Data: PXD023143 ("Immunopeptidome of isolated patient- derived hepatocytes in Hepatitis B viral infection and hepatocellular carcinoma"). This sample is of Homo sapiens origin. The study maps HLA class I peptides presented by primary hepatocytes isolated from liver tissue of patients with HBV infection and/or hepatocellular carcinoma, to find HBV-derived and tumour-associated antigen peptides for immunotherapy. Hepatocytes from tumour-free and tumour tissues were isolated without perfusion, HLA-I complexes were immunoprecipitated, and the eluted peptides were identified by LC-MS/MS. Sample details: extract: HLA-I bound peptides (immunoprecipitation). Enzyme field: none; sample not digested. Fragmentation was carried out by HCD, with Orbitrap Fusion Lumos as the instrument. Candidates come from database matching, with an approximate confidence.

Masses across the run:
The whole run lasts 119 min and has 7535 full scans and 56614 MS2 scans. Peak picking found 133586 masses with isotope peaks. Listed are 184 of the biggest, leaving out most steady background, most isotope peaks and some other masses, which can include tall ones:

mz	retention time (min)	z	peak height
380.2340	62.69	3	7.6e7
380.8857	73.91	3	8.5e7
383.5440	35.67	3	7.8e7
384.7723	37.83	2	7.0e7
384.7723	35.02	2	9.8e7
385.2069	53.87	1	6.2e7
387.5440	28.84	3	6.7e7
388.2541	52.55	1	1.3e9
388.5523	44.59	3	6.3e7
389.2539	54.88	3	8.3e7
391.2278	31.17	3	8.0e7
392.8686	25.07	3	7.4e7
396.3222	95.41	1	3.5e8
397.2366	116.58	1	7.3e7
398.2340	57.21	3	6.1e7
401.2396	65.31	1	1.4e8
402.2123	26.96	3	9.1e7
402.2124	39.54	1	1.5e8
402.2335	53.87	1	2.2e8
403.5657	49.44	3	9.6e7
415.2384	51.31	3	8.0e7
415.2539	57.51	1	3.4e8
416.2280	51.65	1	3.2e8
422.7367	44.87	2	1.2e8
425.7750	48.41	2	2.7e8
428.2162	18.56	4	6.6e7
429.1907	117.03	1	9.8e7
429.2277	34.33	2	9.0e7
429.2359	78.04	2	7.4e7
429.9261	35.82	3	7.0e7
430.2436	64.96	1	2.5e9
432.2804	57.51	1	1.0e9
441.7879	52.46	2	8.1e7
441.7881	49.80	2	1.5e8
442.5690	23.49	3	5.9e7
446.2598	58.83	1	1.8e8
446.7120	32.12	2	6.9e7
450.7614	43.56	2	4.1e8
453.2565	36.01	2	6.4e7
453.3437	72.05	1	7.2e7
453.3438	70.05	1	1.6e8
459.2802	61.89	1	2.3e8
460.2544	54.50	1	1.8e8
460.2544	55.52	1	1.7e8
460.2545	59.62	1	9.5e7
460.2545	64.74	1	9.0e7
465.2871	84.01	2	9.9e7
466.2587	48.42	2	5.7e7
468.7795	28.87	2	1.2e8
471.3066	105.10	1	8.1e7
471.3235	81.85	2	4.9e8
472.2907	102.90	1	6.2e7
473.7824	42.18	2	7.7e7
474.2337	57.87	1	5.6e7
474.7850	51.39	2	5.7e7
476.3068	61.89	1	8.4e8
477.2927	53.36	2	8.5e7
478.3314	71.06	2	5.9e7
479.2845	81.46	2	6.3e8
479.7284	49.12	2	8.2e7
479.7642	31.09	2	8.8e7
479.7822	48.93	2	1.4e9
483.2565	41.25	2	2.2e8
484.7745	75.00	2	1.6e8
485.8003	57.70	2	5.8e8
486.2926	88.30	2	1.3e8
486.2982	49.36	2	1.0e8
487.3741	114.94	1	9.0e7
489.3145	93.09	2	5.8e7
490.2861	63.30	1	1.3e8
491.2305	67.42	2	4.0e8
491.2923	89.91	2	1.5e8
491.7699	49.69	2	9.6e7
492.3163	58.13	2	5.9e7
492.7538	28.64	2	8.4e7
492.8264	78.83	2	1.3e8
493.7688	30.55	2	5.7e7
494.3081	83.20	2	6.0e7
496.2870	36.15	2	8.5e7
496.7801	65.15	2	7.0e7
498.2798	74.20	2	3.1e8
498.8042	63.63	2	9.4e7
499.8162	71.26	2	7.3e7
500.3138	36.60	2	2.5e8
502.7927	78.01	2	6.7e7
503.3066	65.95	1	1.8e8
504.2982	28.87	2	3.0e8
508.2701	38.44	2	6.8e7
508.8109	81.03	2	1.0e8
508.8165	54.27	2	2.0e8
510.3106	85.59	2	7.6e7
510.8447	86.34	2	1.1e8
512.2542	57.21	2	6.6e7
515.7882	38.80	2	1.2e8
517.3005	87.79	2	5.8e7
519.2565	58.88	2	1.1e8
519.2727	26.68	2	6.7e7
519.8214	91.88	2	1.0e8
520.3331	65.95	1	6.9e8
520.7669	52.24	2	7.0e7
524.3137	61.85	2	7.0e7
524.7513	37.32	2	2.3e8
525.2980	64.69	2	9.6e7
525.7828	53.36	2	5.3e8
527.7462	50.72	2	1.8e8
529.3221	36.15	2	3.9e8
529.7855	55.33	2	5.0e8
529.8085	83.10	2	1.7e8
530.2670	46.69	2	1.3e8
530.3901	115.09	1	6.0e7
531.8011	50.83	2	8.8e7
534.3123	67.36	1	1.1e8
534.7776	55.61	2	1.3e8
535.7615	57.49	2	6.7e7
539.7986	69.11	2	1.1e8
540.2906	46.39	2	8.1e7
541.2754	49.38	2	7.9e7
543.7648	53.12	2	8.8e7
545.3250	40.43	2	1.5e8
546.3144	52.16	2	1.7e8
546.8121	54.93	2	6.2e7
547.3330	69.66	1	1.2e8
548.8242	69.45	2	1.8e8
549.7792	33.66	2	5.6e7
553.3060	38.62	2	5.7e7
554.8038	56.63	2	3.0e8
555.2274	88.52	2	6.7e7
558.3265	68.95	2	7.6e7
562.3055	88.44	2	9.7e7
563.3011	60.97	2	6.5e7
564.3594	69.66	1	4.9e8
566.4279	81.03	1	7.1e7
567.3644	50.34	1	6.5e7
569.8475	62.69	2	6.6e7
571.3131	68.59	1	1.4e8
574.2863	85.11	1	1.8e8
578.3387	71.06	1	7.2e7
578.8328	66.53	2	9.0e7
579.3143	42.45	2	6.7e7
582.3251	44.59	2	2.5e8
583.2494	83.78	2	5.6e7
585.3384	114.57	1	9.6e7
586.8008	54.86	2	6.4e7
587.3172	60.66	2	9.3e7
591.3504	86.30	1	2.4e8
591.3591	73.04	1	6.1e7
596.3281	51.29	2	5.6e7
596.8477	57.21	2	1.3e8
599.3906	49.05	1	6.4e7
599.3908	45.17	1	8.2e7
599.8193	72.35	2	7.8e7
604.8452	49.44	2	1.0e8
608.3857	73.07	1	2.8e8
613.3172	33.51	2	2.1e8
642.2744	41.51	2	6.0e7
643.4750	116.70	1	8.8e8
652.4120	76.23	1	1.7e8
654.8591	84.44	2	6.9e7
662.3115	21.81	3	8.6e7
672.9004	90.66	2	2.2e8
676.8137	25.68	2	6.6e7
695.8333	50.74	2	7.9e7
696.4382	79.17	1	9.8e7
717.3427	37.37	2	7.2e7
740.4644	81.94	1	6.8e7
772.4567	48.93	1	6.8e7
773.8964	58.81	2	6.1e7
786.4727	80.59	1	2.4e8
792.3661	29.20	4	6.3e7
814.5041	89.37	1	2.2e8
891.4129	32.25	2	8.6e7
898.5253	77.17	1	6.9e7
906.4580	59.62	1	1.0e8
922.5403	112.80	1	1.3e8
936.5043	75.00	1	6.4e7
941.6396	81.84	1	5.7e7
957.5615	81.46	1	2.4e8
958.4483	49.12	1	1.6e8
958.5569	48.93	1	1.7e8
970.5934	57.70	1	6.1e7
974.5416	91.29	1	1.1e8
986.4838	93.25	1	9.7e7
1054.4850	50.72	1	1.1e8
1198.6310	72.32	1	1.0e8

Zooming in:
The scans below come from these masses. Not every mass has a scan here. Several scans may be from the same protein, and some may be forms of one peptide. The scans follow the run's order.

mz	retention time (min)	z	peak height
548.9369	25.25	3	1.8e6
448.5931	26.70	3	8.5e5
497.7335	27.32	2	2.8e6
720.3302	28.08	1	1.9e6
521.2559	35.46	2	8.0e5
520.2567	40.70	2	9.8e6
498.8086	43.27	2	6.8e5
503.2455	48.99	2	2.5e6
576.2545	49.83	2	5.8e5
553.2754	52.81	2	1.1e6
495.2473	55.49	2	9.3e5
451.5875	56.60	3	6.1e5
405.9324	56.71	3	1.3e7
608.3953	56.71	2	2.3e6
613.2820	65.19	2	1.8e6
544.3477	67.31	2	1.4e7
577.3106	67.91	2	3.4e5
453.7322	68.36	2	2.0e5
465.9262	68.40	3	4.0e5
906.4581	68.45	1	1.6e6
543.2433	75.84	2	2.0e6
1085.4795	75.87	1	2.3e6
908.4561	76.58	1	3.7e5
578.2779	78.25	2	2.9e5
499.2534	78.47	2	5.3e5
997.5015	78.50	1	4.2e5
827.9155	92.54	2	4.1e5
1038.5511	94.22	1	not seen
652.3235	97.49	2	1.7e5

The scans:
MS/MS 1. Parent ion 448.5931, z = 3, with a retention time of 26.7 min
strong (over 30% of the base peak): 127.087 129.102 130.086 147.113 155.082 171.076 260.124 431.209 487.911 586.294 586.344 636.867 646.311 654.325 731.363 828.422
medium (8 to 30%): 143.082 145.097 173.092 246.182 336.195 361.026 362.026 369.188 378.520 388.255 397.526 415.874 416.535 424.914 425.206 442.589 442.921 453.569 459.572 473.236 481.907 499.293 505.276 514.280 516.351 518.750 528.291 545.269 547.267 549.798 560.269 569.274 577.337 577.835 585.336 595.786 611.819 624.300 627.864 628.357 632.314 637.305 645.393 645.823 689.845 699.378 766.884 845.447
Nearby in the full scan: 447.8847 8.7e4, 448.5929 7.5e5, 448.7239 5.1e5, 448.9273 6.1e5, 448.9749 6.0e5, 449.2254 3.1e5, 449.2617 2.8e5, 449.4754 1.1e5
Likeliest peptide: ATQREIEKAAVK, probability 99%
From: F-BAR domain only protein 2 (FCHO2, Q0JRZ9)
Peaks accounted for: y1-H2O (129.102); y1-NH3 (130.086); a2 (145.097); y1 (147.113); b2-H2O (155.082); b2 (173.092); y2 (246.182); y4 (388.255); y11^3 (424.914); p-H2O^3 (442.589); p-NH3^3 (442.921); b9-H2O^2 (505.276); b9^2 (514.280); y5 (516.351); b10^2 (549.798); y10-H2O^2 (577.337); y10-NH3^2 (577.835); b5 (586.294); y10^2 (586.344); y11-H2O^2 (627.864); y11^2 (636.867); y6 (645.393); b6 (699.378); b7 (828.422)

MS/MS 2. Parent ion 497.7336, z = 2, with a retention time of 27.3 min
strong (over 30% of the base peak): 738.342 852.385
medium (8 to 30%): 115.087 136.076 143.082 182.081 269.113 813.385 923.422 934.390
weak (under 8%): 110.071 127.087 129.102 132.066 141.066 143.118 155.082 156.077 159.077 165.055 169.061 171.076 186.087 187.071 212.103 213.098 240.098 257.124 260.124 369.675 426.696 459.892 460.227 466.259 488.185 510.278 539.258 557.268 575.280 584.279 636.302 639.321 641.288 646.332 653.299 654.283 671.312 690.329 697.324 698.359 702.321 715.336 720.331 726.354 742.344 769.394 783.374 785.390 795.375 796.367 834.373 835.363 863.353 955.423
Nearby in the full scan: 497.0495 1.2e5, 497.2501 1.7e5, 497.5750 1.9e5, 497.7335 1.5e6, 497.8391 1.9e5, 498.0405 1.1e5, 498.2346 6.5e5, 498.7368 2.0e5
Likeliest peptide: AANPRESSY, probability 99%
From: Legumain (LGMN, Q99538)
Peaks accounted for: a2 (115.087); imm. Y (136.076); b2 (143.082); y1 (182.081); internal AN (186.087); internal NP (212.103); b3-NH3 (240.098); b3 (257.124); y2 (269.113); y6^2 (369.675); y7^2 (426.696); b5 (510.278); internal PRESS (557.268); b6 (639.321); y5 (641.288); a7 (698.359); y6-H2O (720.331); b7 (726.354); y6 (738.342); a8 (785.390); b8-H2O (795.375); b8 (813.385); y7-H2O (834.373); y7-NH3 (835.363); y7 (852.385); y8 (923.422)

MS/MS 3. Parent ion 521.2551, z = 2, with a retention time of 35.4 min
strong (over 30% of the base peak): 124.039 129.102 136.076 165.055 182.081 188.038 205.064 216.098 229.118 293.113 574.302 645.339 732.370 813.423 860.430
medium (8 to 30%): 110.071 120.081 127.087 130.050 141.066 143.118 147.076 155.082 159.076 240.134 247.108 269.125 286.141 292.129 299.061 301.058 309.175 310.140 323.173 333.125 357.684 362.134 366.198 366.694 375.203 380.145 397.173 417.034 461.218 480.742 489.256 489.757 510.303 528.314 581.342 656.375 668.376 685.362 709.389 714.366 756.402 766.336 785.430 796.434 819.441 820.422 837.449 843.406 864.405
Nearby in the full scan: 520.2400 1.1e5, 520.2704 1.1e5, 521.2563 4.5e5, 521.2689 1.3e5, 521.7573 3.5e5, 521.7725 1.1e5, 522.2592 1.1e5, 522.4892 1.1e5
Likeliest peptide: GM(+15.99)QKLASQY, probability 99%
From: F-BAR and double SH3 domains protein 2 (FCHSD2, O94868)
Peaks accounted for: imm. Y (136.076); b2-CH4SO (141.066); internal AS (159.076); y1 (182.081); b2 (205.064); internal SQ (216.098); b3-CH4SO (269.125); y2-H2O (292.129); y2-NH3 (293.113); y2 (310.140); b6^2 (323.173); b3 (333.125); b7-H2O^2 (357.684); b7^2 (366.694); y3-NH3 (380.145); y3 (397.173); b4 (461.218); p-CH4SO^2 (489.256); p-CH4SO^2+i (489.757); b5-CH4SO (510.303); b5 (574.302); b6-CH4SO (581.342); b6 (645.339); b7-CH4SO (668.376); y6 (709.389); b7-H2O (714.366); b7 (732.370); b8-CH4SO (796.434); y7-H2O (819.441); y7-NH3 (820.422); y7 (837.449); b8-NH3 (843.406); b8 (860.430)

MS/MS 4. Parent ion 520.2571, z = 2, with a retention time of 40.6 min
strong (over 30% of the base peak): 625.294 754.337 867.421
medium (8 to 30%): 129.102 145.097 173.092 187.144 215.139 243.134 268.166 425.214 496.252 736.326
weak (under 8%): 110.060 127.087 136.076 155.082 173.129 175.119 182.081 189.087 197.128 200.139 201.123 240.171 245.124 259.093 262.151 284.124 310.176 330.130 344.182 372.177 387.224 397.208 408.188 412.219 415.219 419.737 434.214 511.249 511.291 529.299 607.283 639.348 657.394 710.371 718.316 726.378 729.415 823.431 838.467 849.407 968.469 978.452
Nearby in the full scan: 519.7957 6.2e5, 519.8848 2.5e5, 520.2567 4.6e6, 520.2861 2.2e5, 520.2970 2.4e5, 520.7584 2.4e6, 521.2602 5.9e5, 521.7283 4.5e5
Likeliest peptide: ATIEEAYSR, probability 99%
From: F-BAR domain only protein 2 (FCHO2, Q0JRZ9)
Peaks accounted for: imm. Y (136.076); a2 (145.097); b2-H2O (155.082); b2 (173.092); y1 (175.119); internal TI-CO (187.144); internal TI-H2O (197.128); internal TI (215.139); internal IE (243.134); y2-NH3 (245.124); internal EE (259.093); y2 (262.151); b3-H2O (268.166); internal EEA (330.130); internal TIE (344.182); internal IEE (372.177); a4 (387.224); b4-H2O (397.208); y3-NH3 (408.188); b4 (415.219); y3 (425.214); y7^2 (434.214); y4 (496.252); p-H2O^2 (511.249); y5-H2O (607.283); y5 (625.294); y6-H2O (736.326); y6 (754.337); y7-H2O (849.407); y7 (867.421); y8 (968.469)

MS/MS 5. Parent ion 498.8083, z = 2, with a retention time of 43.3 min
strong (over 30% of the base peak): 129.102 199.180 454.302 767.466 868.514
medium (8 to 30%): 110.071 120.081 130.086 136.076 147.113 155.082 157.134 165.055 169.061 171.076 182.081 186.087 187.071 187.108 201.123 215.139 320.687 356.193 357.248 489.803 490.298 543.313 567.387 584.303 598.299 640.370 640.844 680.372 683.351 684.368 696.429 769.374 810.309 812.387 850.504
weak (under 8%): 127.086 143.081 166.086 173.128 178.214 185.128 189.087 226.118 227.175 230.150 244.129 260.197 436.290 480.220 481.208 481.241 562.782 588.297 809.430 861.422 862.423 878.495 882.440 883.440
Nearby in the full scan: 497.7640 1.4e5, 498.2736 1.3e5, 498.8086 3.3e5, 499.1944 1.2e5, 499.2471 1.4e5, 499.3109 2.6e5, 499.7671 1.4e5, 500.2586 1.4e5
Likeliest peptide: KTAELPPLK, probability 99%
From: Prostaglandin reductase 1 (PTGR1, Q14914)
Peaks accounted for: y1-H2O (129.102); y1-NH3 (130.086); y1 (147.113); b2 (230.150); y2 (260.197); b6^2 (320.687); y3 (357.248); y4-H2O (436.290); y4 (454.302); p-H2O^2 (489.803); p-NH3^2 (490.298); b5 (543.313); y5 (567.387); b6 (640.370); y6 (696.429); y7 (767.466); b8 (850.504); y8 (868.514)

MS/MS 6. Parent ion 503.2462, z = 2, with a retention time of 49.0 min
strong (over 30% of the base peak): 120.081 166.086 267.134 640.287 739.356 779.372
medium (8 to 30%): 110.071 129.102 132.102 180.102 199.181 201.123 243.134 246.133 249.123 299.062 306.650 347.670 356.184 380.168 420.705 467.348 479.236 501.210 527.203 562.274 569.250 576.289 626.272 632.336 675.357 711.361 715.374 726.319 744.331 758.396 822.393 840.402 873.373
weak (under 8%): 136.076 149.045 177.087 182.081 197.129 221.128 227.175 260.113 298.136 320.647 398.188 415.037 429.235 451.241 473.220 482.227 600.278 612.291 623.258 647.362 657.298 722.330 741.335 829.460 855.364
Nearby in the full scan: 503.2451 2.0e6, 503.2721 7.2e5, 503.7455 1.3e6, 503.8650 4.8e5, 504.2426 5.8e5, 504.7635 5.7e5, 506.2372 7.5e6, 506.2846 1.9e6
Likeliest peptide: IM(+15.99)HGNAVTF, probability 99%
From: Reelin (RELN, P78509)
Peaks accounted for: imm. H (110.071); imm. F (120.081); y1 (166.086); b2-CH4SO (197.129); internal VT (201.123); y2-H2O (249.123); y2 (267.134); b6^2 (320.647); internal HGNA (380.168); b3 (398.188); b8^2 (420.705); b5 (569.250); b6-CH4SO (576.289); a6 (612.291); b6-NH3 (623.258); b6 (640.287); b7-CH4SO (675.357); a7 (711.361); b7-NH3 (722.330); b7 (739.356); b8-H2O (822.393); b8 (840.402)

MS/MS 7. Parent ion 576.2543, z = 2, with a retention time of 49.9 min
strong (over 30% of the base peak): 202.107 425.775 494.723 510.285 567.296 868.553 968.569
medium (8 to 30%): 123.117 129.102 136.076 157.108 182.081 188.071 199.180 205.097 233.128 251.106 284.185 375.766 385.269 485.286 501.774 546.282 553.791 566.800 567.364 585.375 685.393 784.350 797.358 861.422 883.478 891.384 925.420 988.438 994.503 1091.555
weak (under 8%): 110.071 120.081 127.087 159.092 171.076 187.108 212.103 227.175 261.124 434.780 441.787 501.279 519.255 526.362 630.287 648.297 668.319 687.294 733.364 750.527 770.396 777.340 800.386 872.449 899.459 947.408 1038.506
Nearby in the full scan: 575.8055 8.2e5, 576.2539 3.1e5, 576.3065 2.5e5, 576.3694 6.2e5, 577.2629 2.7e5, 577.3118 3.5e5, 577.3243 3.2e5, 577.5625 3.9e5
Likeliest peptide: YPNEEKDAW, probability 99%
From: Disintegrin and metalloproteinase domain-containing protein 17 (ADAM17, P78536)
Peaks accounted for: imm. Y (136.076); imm. W (159.092); y1 (205.097); a2 (233.128); b2 (261.124); y8^2 (494.723); y4 (519.255); y5-H2O (630.287); y5 (648.297); y6 (777.340); y7 (891.384); b8 (947.408); y8 (988.438)

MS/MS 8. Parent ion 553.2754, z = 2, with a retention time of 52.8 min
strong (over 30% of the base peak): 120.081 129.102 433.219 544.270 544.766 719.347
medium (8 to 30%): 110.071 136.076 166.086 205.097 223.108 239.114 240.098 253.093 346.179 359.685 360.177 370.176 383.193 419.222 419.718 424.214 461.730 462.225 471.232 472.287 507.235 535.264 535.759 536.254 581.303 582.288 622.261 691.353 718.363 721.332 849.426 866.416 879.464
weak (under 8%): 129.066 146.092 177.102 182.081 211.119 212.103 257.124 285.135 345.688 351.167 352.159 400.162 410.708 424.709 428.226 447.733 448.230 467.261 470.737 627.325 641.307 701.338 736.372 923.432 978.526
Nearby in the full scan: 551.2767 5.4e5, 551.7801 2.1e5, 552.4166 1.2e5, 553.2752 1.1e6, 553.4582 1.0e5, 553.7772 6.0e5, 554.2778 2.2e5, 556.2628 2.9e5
Likeliest peptide: QQKVDHFGF, probability 99%
From: Lysosomal Pro-X carboxypeptidase (PRCP, P42785)
Peaks accounted for: imm. H (110.071); imm. F (120.081); y1 (166.086); y2-H2O (205.097); y2 (223.108); b2-H2O (239.114); b2-NH3 (240.098); internal DH (253.093); b2 (257.124); internal HF (285.135); y6-H2O^2 (352.159); b6-H2O^2 (359.685); b6-NH3^2 (360.177); y3 (370.176); internal DHF (400.162); b7-H2O^2 (433.219); b8-H2O^2 (461.730); b8-NH3^2 (462.225); b4-NH3 (467.261); b8^2 (470.737); y4 (507.235); p-H2O^2 (544.270); p-NH3^2 (544.766); b5-H2O (581.303); b5-NH3 (582.288); y5 (622.261); b6-H2O (718.363); b6-NH3 (719.347); y6 (721.332); b6 (736.372); y7 (849.426); b7-NH3 (866.416); b8-NH3 (923.432)

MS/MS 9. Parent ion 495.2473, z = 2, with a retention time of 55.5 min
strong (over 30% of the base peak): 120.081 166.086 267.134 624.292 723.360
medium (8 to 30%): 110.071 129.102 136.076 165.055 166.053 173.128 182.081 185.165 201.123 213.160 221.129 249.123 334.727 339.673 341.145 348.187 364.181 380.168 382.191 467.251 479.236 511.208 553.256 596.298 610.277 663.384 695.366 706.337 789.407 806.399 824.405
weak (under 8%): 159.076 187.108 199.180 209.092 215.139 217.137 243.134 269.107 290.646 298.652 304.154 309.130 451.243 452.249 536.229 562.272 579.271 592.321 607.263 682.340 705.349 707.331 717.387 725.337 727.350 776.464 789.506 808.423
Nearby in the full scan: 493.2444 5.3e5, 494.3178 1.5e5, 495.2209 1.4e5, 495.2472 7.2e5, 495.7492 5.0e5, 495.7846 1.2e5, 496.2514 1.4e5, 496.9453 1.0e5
Against scan 6, this peptide measures about 16.00 Da lighter. Recurring here: that scan's y1 and y2. Moved by the same mass: that scan's b3 to 382.191, b5 to 553.256, b6 to 624.292, b7 to 723.360, b8 to 824.405.
Likeliest peptide: IMHGNAVTF, probability 99%
From: Reelin (RELN, P78509)
Peaks accounted for: imm. H (110.071); imm. F (120.081); y1 (166.086); internal VT-CO (173.128); internal VT (201.123); a2 (217.137); y2-H2O (249.123); y2 (267.134); internal MH (269.107); internal HGN (309.130); y3-H2O (348.187); b3-H2O (364.181); internal HGNA (380.168); b3 (382.191); b5-NH3 (536.229); b5 (553.256); a6 (596.298); b6-NH3 (607.263); b6 (624.292); a7 (695.366); b7-H2O (705.349); b7-NH3 (706.337); b7 (723.360); y7-H2O (727.350); b8-H2O (806.399); b8 (824.405)

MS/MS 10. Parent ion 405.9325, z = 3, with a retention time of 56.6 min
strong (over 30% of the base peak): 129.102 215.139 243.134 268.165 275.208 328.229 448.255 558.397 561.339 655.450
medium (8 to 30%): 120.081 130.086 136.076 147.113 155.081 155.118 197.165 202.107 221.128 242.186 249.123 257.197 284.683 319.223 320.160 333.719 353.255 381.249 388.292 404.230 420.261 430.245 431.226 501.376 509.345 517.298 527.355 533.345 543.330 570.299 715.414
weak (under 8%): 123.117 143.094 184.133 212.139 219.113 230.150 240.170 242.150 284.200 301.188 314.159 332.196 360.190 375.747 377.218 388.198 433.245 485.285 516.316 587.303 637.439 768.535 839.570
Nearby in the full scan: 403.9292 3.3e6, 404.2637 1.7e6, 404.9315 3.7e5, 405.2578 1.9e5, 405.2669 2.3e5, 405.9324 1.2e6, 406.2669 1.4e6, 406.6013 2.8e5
Likeliest peptide: KTFALPGIIKK, probability 99%
From: F-BAR domain only protein 2 (FCHO2, Q0JRZ9)
Peaks accounted for: imm. F (120.081); y1-H2O (129.102); y1-NH3 (130.086); y1 (147.113); internal PG (155.081); b2-H2O (212.139); internal FA (219.113); internal TF-CO (221.128); b2 (230.150); internal IK (242.186); internal TF (249.123); y2-H2O (257.197); internal LPG (268.165); y2 (275.208); internal TFA (320.160); y6^2 (328.229); internal FAL (332.196); b3-NH3 (360.190); b3 (377.218); internal LPGI (381.249); y3 (388.292); a4 (420.261); b4-H2O (430.245); b4-NH3 (431.226); internal TFAL (433.245); b4 (448.255); y4 (501.376); internal PGIIK (509.345); a5 (533.345); b5-H2O (543.330); y5 (558.397); b5 (561.339); y6 (655.450); b7 (715.414); y7 (768.535); y8 (839.570)

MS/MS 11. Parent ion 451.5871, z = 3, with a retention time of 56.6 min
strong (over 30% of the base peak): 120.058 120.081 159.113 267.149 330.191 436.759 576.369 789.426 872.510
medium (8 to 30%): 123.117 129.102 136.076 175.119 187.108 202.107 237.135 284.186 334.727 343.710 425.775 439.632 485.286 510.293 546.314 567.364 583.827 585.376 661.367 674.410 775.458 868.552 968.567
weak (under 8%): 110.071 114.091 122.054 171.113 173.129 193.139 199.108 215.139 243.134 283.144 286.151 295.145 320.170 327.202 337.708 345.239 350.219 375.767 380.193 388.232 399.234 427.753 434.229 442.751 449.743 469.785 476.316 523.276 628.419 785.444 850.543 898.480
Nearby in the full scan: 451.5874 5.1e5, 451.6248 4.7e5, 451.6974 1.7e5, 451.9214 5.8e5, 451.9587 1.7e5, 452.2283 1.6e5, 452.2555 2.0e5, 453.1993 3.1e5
Likeliest peptide: SVFFPTKGWKR, probability 99%
From: Reelin (RELN, P78509)
Peaks accounted for: imm. F (120.081); a2 (159.113); internal PT-CO (171.113); y1 (175.119); b2 (187.108); internal PT (199.108); internal FF-CO (267.149); internal FF (295.145); internal PTK (327.202); y5^2 (337.708); y6^2 (388.232); y7-H2O^2 (427.753); y7^2 (436.759); y8^2 (510.293); y4 (546.314); y9^2 (583.827); y5 (674.410); y6 (775.458); b7-H2O (789.426); y7 (872.510)

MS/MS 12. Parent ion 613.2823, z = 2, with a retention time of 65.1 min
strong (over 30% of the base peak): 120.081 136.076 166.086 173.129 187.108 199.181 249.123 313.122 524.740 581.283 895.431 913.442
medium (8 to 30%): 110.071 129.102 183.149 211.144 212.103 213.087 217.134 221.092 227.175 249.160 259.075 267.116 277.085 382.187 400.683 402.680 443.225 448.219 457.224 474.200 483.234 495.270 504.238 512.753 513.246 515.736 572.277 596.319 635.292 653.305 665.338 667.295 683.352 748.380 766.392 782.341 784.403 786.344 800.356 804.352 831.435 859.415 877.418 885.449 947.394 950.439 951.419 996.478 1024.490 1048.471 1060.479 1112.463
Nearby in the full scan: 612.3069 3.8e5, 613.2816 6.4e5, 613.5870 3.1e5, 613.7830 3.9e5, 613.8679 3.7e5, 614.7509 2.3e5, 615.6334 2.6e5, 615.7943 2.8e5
Likeliest peptide: LPFHTSTEM(+15.99)F, probability 99%
From: Short-chain dehydrogenase/reductase 3 (DHRS3, O75911)
Peaks accounted for: imm. H (110.071); imm. F (120.081); y1 (166.086); a2 (183.149); b2 (211.144); y2-CH4SO (249.123); internal EM(+15.99)-H2O (259.075); internal EM(+15.99) (277.085); y2 (313.122); internal PFH (382.187); b8-H2O^2 (448.219); b8^2 (457.224); internal PFHT (483.234); b4 (495.270); p-CH4SO^2 (581.283); b5 (596.319); b6-H2O (665.338); y6-CH4SO (667.295); b6 (683.352); b7-H2O (766.392); b7 (784.403); y7-CH4SO (804.352); a8 (885.449); b8-H2O (895.431); b8 (913.442); y8-CH4SO (951.419); b9-CH4SO (996.478); y9-CH4SO (1048.471); b9 (1060.479); y9 (1112.463)

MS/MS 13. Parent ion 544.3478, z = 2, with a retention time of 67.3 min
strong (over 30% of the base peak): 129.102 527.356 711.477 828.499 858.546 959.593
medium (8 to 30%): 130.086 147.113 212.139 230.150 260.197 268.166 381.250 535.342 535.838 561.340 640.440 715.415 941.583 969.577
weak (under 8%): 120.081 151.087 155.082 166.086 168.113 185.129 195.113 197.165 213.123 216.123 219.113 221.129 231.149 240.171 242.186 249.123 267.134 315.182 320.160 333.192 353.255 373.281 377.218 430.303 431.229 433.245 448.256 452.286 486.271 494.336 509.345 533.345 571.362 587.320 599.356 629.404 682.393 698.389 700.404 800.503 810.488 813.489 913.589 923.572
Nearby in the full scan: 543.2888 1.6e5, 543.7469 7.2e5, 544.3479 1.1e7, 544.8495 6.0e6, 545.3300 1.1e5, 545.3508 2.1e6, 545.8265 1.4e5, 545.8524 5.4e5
Against scan 10, the neutral mass is about 128.09 Da lighter. Recurring here: scan 10's b2, b3, b4, b5, b7 and y1. Moved by the same mass: scan 10's y3 to 260.197 (y2 here), y4 to 373.281 (y3 here), y5 to 430.303 (y4 here), y6 to 527.356 (y5 here), y7 to 640.440 (y6 here).
Likeliest peptide: KTFALPGIIK, probability 99%
From: F-BAR domain only protein 2 (FCHO2, Q0JRZ9)
Peaks accounted for: imm. F (120.081); y1-H2O (129.102); y1-NH3 (130.086); y1 (147.113); internal PG (155.082); internal AL (185.129); b2-H2O (212.139); b2-NH3 (213.123); internal FA (219.113); internal TF-CO (221.129); b2 (230.150); y2-H2O (242.186); internal TF (249.123); y2 (260.197); internal LPG (268.166); internal TFA (320.160); y3 (373.281); b3 (377.218); internal LPGI (381.250); y4 (430.303); b4-NH3 (431.229); internal TFAL (433.245); b4 (448.256); y5 (527.356); a5 (533.345); p-H2O^2 (535.342); p-NH3^2 (535.838); b5 (561.340); y6 (640.440); b7-NH3 (698.389); y7 (711.477); b7 (715.415); a8 (800.503); b8-H2O (810.488); b8 (828.499); y8 (858.546); a9 (913.589); b9-H2O (923.572); b9 (941.583); y9 (959.593)

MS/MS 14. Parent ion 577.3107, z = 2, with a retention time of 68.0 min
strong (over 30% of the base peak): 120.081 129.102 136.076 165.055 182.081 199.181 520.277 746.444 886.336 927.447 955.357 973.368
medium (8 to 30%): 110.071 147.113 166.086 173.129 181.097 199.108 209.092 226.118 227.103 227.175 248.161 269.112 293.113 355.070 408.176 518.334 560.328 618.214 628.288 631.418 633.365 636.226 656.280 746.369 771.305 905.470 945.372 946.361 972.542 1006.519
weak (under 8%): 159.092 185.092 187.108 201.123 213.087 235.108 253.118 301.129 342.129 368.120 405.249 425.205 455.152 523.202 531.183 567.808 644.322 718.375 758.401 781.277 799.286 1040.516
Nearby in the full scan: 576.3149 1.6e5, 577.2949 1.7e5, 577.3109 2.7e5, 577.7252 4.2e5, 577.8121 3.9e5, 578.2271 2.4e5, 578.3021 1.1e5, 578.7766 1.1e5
Likeliest peptide: LIKYLDPEY, probability 99%
From: Dynactin subunit 3 (DCTN3, O75935)
Peaks accounted for: imm. Y (136.076); y1 (182.081); a2 (199.181); b2 (227.175); y2-H2O (293.113); internal DPE (342.129); internal IKY (405.249); y3 (408.176); b4 (518.334); internal KYLD (520.277); y4 (523.202); b5 (631.418); b6 (746.444); y7 (927.447); b8 (972.542)

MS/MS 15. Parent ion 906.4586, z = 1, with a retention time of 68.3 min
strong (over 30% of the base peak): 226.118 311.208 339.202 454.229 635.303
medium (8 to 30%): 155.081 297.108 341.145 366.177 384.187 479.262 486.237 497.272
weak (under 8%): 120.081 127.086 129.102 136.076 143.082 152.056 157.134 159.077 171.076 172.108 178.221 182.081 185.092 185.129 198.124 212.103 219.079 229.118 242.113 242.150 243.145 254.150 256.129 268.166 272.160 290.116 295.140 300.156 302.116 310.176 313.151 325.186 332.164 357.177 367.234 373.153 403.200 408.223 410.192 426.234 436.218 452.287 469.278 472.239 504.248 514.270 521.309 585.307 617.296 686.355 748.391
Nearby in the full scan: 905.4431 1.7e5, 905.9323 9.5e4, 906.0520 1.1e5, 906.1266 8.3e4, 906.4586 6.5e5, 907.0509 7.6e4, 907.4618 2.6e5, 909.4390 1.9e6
Likeliest peptide: SAIPGAIDY, probability 99%
From: Short-chain dehydrogenase/reductase 3 (DHRS3, O75911)
Peaks accounted for: imm. Y (136.076); b2 (159.077); y1 (182.081); internal PGA (226.118); internal GAI (242.150); internal IPG (268.166); b3 (272.160); y2 (297.108); internal AID (300.156); internal AIPG (339.202); internal GAID (357.177); b5-H2O (408.223); y3 (410.192); b5 (426.234); internal PGAID (454.229); a6 (469.278); b6-H2O (479.262); b6 (497.272); y6-H2O (617.296); y6 (635.303); y7 (748.391)

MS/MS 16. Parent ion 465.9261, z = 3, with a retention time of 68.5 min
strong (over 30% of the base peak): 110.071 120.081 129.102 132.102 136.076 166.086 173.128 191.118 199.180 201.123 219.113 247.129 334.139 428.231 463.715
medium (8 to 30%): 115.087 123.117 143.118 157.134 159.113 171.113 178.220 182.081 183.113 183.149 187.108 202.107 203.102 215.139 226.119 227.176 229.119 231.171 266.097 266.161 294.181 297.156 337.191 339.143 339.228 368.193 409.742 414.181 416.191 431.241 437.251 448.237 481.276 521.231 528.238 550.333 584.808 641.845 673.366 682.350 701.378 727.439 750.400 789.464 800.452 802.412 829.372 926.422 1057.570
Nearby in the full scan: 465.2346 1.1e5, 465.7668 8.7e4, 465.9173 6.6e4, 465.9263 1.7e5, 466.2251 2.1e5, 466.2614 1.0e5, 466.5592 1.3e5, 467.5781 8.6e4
Likeliest peptide: LPQAALEEIHKF, probability 99%
From: Short-chain dehydrogenase/reductase 3 (DHRS3, O75911)
Peaks accounted for: imm. H (110.071); imm. F (120.081); y1 (166.086); a2 (183.149); y2 (294.181); internal PQA (297.156); y5^2 (337.191); internal PQAA (368.193); y11^3 (428.231); y3 (431.241); b5 (481.276); y10-NH3^2 (584.808); y11^2 (641.845); y5 (673.366); y6 (802.412); y9 (1057.570)

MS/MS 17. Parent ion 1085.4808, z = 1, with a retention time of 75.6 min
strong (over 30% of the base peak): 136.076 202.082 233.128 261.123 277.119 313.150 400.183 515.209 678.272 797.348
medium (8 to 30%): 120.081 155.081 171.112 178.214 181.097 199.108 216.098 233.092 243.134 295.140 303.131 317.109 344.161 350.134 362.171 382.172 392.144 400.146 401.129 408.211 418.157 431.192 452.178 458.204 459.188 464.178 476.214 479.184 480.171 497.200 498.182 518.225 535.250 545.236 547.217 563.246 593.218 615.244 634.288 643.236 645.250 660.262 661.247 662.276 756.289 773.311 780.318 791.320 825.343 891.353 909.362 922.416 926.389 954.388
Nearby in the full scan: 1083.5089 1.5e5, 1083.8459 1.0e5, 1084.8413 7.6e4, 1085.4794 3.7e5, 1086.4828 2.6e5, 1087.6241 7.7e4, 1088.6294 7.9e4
Likeliest peptide: YPTNSDFEL, probability 99%
From: Prostaglandin reductase 1 (PTGR1, Q14914)
Peaks accounted for: imm. F (120.081); imm. Y (136.076); a2 (233.128); y2-H2O (243.134); b2 (261.123); internal PTN-H2O (295.140); internal TNS (303.131); internal PTN (313.150); internal NSD (317.109); internal SDF (350.134); b3 (362.171); internal DFE (392.144); internal PTNS (400.183); y3 (408.211); internal TNSD (418.157); b4-H2O (458.204); b4-NH3 (459.188); internal NSDF (464.178); b4 (476.214); internal PTNSD (515.209); a5 (535.250); b5-H2O (545.236); b5 (563.246); b6-H2O (660.262); b6-NH3 (661.247); internal PTNSDF (662.276); b6 (678.272); a7 (797.348); b7 (825.343); y8 (922.416); a8 (926.389); b8 (954.388)

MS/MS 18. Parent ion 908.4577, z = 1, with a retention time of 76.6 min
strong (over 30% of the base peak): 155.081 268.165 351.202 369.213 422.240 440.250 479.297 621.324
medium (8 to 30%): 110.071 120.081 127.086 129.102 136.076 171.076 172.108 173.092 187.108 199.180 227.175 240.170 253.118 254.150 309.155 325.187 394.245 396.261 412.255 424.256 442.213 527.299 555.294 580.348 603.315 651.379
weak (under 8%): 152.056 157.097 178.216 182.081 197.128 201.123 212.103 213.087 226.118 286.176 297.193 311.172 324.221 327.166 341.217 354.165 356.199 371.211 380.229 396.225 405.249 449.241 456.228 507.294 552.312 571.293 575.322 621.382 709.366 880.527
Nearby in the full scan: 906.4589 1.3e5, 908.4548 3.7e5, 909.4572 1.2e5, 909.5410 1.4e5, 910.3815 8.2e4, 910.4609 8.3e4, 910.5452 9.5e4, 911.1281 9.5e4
Likeliest peptide: VGMPGLTAY, probability 95%
From: Prostaglandin reductase 1 (PTGR1, Q14914)
Peaks accounted for: a2 (129.102); imm. Y (136.076); b2 (157.097); y1 (182.081); y2 (253.118); internal PGL (268.165); internal LTA (286.176); y3 (354.165); internal PGLT (369.213); internal PGLTA (440.250); b5 (442.213); y4-H2O (449.241); a6 (527.299); b6 (555.294); y6-H2O (603.315); y6 (621.324); b8-H2O (709.366)

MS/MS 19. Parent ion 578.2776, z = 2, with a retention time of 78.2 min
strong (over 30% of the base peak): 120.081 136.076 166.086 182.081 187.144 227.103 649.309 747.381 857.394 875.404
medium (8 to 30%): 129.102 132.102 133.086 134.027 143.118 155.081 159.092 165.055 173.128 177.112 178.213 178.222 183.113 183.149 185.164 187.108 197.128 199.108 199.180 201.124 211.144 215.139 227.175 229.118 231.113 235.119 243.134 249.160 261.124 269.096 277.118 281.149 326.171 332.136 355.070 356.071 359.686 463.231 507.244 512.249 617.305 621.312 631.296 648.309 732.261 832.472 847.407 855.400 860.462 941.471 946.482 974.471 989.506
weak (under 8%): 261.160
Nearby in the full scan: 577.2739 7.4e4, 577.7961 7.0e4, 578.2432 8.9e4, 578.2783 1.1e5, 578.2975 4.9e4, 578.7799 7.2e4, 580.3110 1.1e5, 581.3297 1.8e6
Likeliest peptide: HPDLWPEVY, probability 99%
From: Reelin (RELN, P78509)
Peaks accounted for: imm. Y (136.076); imm. W (159.092); y1 (182.081); b2 (235.119); y2 (281.149); internal PDL (326.171); b3-H2O (332.136); b4 (463.231); y4 (507.244); internal PDLW (512.249); a5 (621.312); b5-H2O (631.296); b5 (649.309); a7 (847.407); b7-H2O (857.394); b7 (875.404); a8 (946.482); b8 (974.471)

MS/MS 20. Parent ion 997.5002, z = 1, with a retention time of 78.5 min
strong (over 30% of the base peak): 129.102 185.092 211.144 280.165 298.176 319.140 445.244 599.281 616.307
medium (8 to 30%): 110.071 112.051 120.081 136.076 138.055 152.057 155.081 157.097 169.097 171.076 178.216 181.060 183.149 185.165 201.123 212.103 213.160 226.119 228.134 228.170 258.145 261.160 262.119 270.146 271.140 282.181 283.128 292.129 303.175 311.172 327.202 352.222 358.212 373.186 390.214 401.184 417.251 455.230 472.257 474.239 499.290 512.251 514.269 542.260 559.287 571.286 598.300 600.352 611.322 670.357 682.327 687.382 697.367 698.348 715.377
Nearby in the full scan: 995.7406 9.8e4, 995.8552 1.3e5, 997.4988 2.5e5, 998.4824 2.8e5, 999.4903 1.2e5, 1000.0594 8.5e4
Likeliest peptide: SPLFNGVTY, probability 99%
From: Phosphatidylinositol 4-kinase alpha (PI4KA, P42356)
Peaks accounted for: imm. F (120.081); imm. Y (136.076); a2 (157.097); b2 (185.092); internal GVT (258.145); internal NGV (271.140); y2 (283.128); b3 (298.176); internal FNG (319.140); internal PLF (358.212); a4 (417.251); b4 (445.244); internal PLFN (472.257); b5-NH3 (542.260); b5 (559.287); b6-H2O (598.300); b6-NH3 (599.281); b6 (616.307); a7 (687.382); b7-H2O (697.367); b7-NH3 (698.348); b7 (715.377)

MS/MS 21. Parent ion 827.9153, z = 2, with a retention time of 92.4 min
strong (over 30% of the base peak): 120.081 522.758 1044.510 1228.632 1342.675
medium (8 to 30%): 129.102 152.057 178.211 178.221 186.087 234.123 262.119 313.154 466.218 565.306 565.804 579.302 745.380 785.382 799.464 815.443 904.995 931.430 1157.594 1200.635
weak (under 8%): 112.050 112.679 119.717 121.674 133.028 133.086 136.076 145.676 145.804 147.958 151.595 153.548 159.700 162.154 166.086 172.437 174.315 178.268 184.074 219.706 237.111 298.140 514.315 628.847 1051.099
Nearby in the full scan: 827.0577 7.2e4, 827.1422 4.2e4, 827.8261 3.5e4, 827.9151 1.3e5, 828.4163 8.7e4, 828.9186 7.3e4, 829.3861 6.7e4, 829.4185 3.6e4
Likeliest peptide: LPFRATENDIANFF, probability 99%
From: Heterogeneous nuclear ribonucleoprotein H3 (HNRNPH3, P31942)
Peaks accounted for: imm. F (120.081); y1 (166.086); internal AN (186.087); internal NF-CO (234.123); internal NF (262.119); y2 (313.154); b4 (514.315); b9^2 (522.758); b10^2 (579.302); b13^2 (745.380); b7 (815.443); b9 (1044.510); b10 (1157.594); a11 (1200.635); b11 (1228.632); b12 (1342.675)

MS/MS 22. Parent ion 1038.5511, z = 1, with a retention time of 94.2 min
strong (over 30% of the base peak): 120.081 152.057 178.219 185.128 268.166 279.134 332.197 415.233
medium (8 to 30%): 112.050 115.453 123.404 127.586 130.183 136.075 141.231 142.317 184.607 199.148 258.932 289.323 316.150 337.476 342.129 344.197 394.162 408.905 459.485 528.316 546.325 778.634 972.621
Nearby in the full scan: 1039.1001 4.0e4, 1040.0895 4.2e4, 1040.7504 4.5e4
Likeliest peptide: ALFLTVDPY, probability 99%
From: Prostaglandin reductase 1 (PTGR1, Q14914)
Peaks accounted for: imm. F (120.081); imm. Y (136.075); b2 (185.128); y2 (279.134); internal TVD (316.150); b3 (332.197); y3 (394.162); b5-H2O (528.316); b5 (546.325)

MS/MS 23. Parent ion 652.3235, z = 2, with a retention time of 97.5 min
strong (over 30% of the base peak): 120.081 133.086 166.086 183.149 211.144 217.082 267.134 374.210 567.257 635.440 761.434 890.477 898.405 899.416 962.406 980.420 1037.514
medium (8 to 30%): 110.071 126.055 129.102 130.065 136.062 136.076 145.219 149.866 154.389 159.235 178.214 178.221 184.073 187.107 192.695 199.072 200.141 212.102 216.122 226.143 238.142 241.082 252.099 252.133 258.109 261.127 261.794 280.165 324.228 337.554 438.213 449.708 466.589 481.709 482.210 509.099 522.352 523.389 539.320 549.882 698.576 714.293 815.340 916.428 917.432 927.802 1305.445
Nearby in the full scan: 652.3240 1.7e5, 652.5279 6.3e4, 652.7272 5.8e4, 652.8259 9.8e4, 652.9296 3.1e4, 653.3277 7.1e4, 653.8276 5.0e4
Likeliest peptide: LPLPPGWEM(+15.99)TF, probability 99%
From: WW domain-containing transcription regulator protein 1 (WWTR1, Q9GZV5)
Peaks accounted for: imm. F (120.081); y1 (166.086); a2 (183.149); b2 (211.144); internal PPG (252.133); y2 (267.134); b3 (324.228); internal PPGW (438.213); internal PPGWE (567.257); internal PPGWEM(+15.99) (714.293); b7 (761.434); b8 (890.477); y8-H2O (962.406); y8 (980.420); b9 (1037.514)

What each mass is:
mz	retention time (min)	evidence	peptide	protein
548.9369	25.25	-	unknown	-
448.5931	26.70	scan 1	ATQREIEKAAVK	FCHO2
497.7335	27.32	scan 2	AANPRESSY	LGMN
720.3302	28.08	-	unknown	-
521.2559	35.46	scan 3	GM(+15.99)QKLASQY	FCHSD2
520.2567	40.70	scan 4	ATIEEAYSR	FCHO2
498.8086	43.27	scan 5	KTAELPPLK	PTGR1
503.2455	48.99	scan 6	IM(+15.99)HGNAVTF	RELN
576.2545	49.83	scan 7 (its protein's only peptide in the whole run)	YPNEEKDAW	ADAM17 (rests on one peptide)
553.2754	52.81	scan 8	QQKVDHFGF	PRCP
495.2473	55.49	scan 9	IMHGNAVTF	RELN
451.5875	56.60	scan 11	SVFFPTKGWKR	RELN
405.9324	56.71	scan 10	KTFALPGIIKK	FCHO2
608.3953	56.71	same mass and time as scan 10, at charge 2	KTFALPGIIKK	FCHO2
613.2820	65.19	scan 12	LPFHTSTEM(+15.99)F	DHRS3
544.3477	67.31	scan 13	KTFALPGIIK	FCHO2
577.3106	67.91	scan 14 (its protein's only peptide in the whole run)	LIKYLDPEY	DCTN3 (rests on one peptide)
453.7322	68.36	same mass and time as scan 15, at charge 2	SAIPGAIDY	DHRS3
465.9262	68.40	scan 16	LPQAALEEIHKF	DHRS3
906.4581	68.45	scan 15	SAIPGAIDY	DHRS3
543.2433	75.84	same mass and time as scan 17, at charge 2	YPTNSDFEL	PTGR1
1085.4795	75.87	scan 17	YPTNSDFEL	PTGR1
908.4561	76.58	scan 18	VGMPGLTAY	PTGR1
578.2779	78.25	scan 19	HPDLWPEVY	RELN
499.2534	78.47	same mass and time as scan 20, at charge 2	SPLFNGVTY	PI4KA
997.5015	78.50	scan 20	SPLFNGVTY	PI4KA
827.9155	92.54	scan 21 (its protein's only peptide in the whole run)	LPFRATENDIANFF	HNRNPH3 (rests on one peptide)
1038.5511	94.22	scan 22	ALFLTVDPY	PTGR1
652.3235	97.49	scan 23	LPLPPGWEM(+15.99)TF	WWTR1

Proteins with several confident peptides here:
- Scans 1, 4, 10 and 13: 4 peptides of F-BAR domain only protein 2 (FCHO2, Q0JRZ9). These scans cover residues 43-51, 158-169 and 288-298 of its 810 residues.
- Scans 5, 17, 18 and 22: 4 peptides of Prostaglandin reductase 1 (PTGR1, Q14914). These scans cover residues 16-33, 41-49 and 122-130 of its 329 residues.
- Scans 6, 9, 11 and 19: 3 peptides of Reelin (RELN, P78509). These scans cover residues 234-242, 1813-1821 and 2808-2818 of its 3460 residues.
- Scans 12, 15 and 16: 3 peptides of Short-chain dehydrogenase/reductase 3 (DHRS3, O75911). These scans cover residues 180-188, 218-227 and 277-288 of its 302 residues.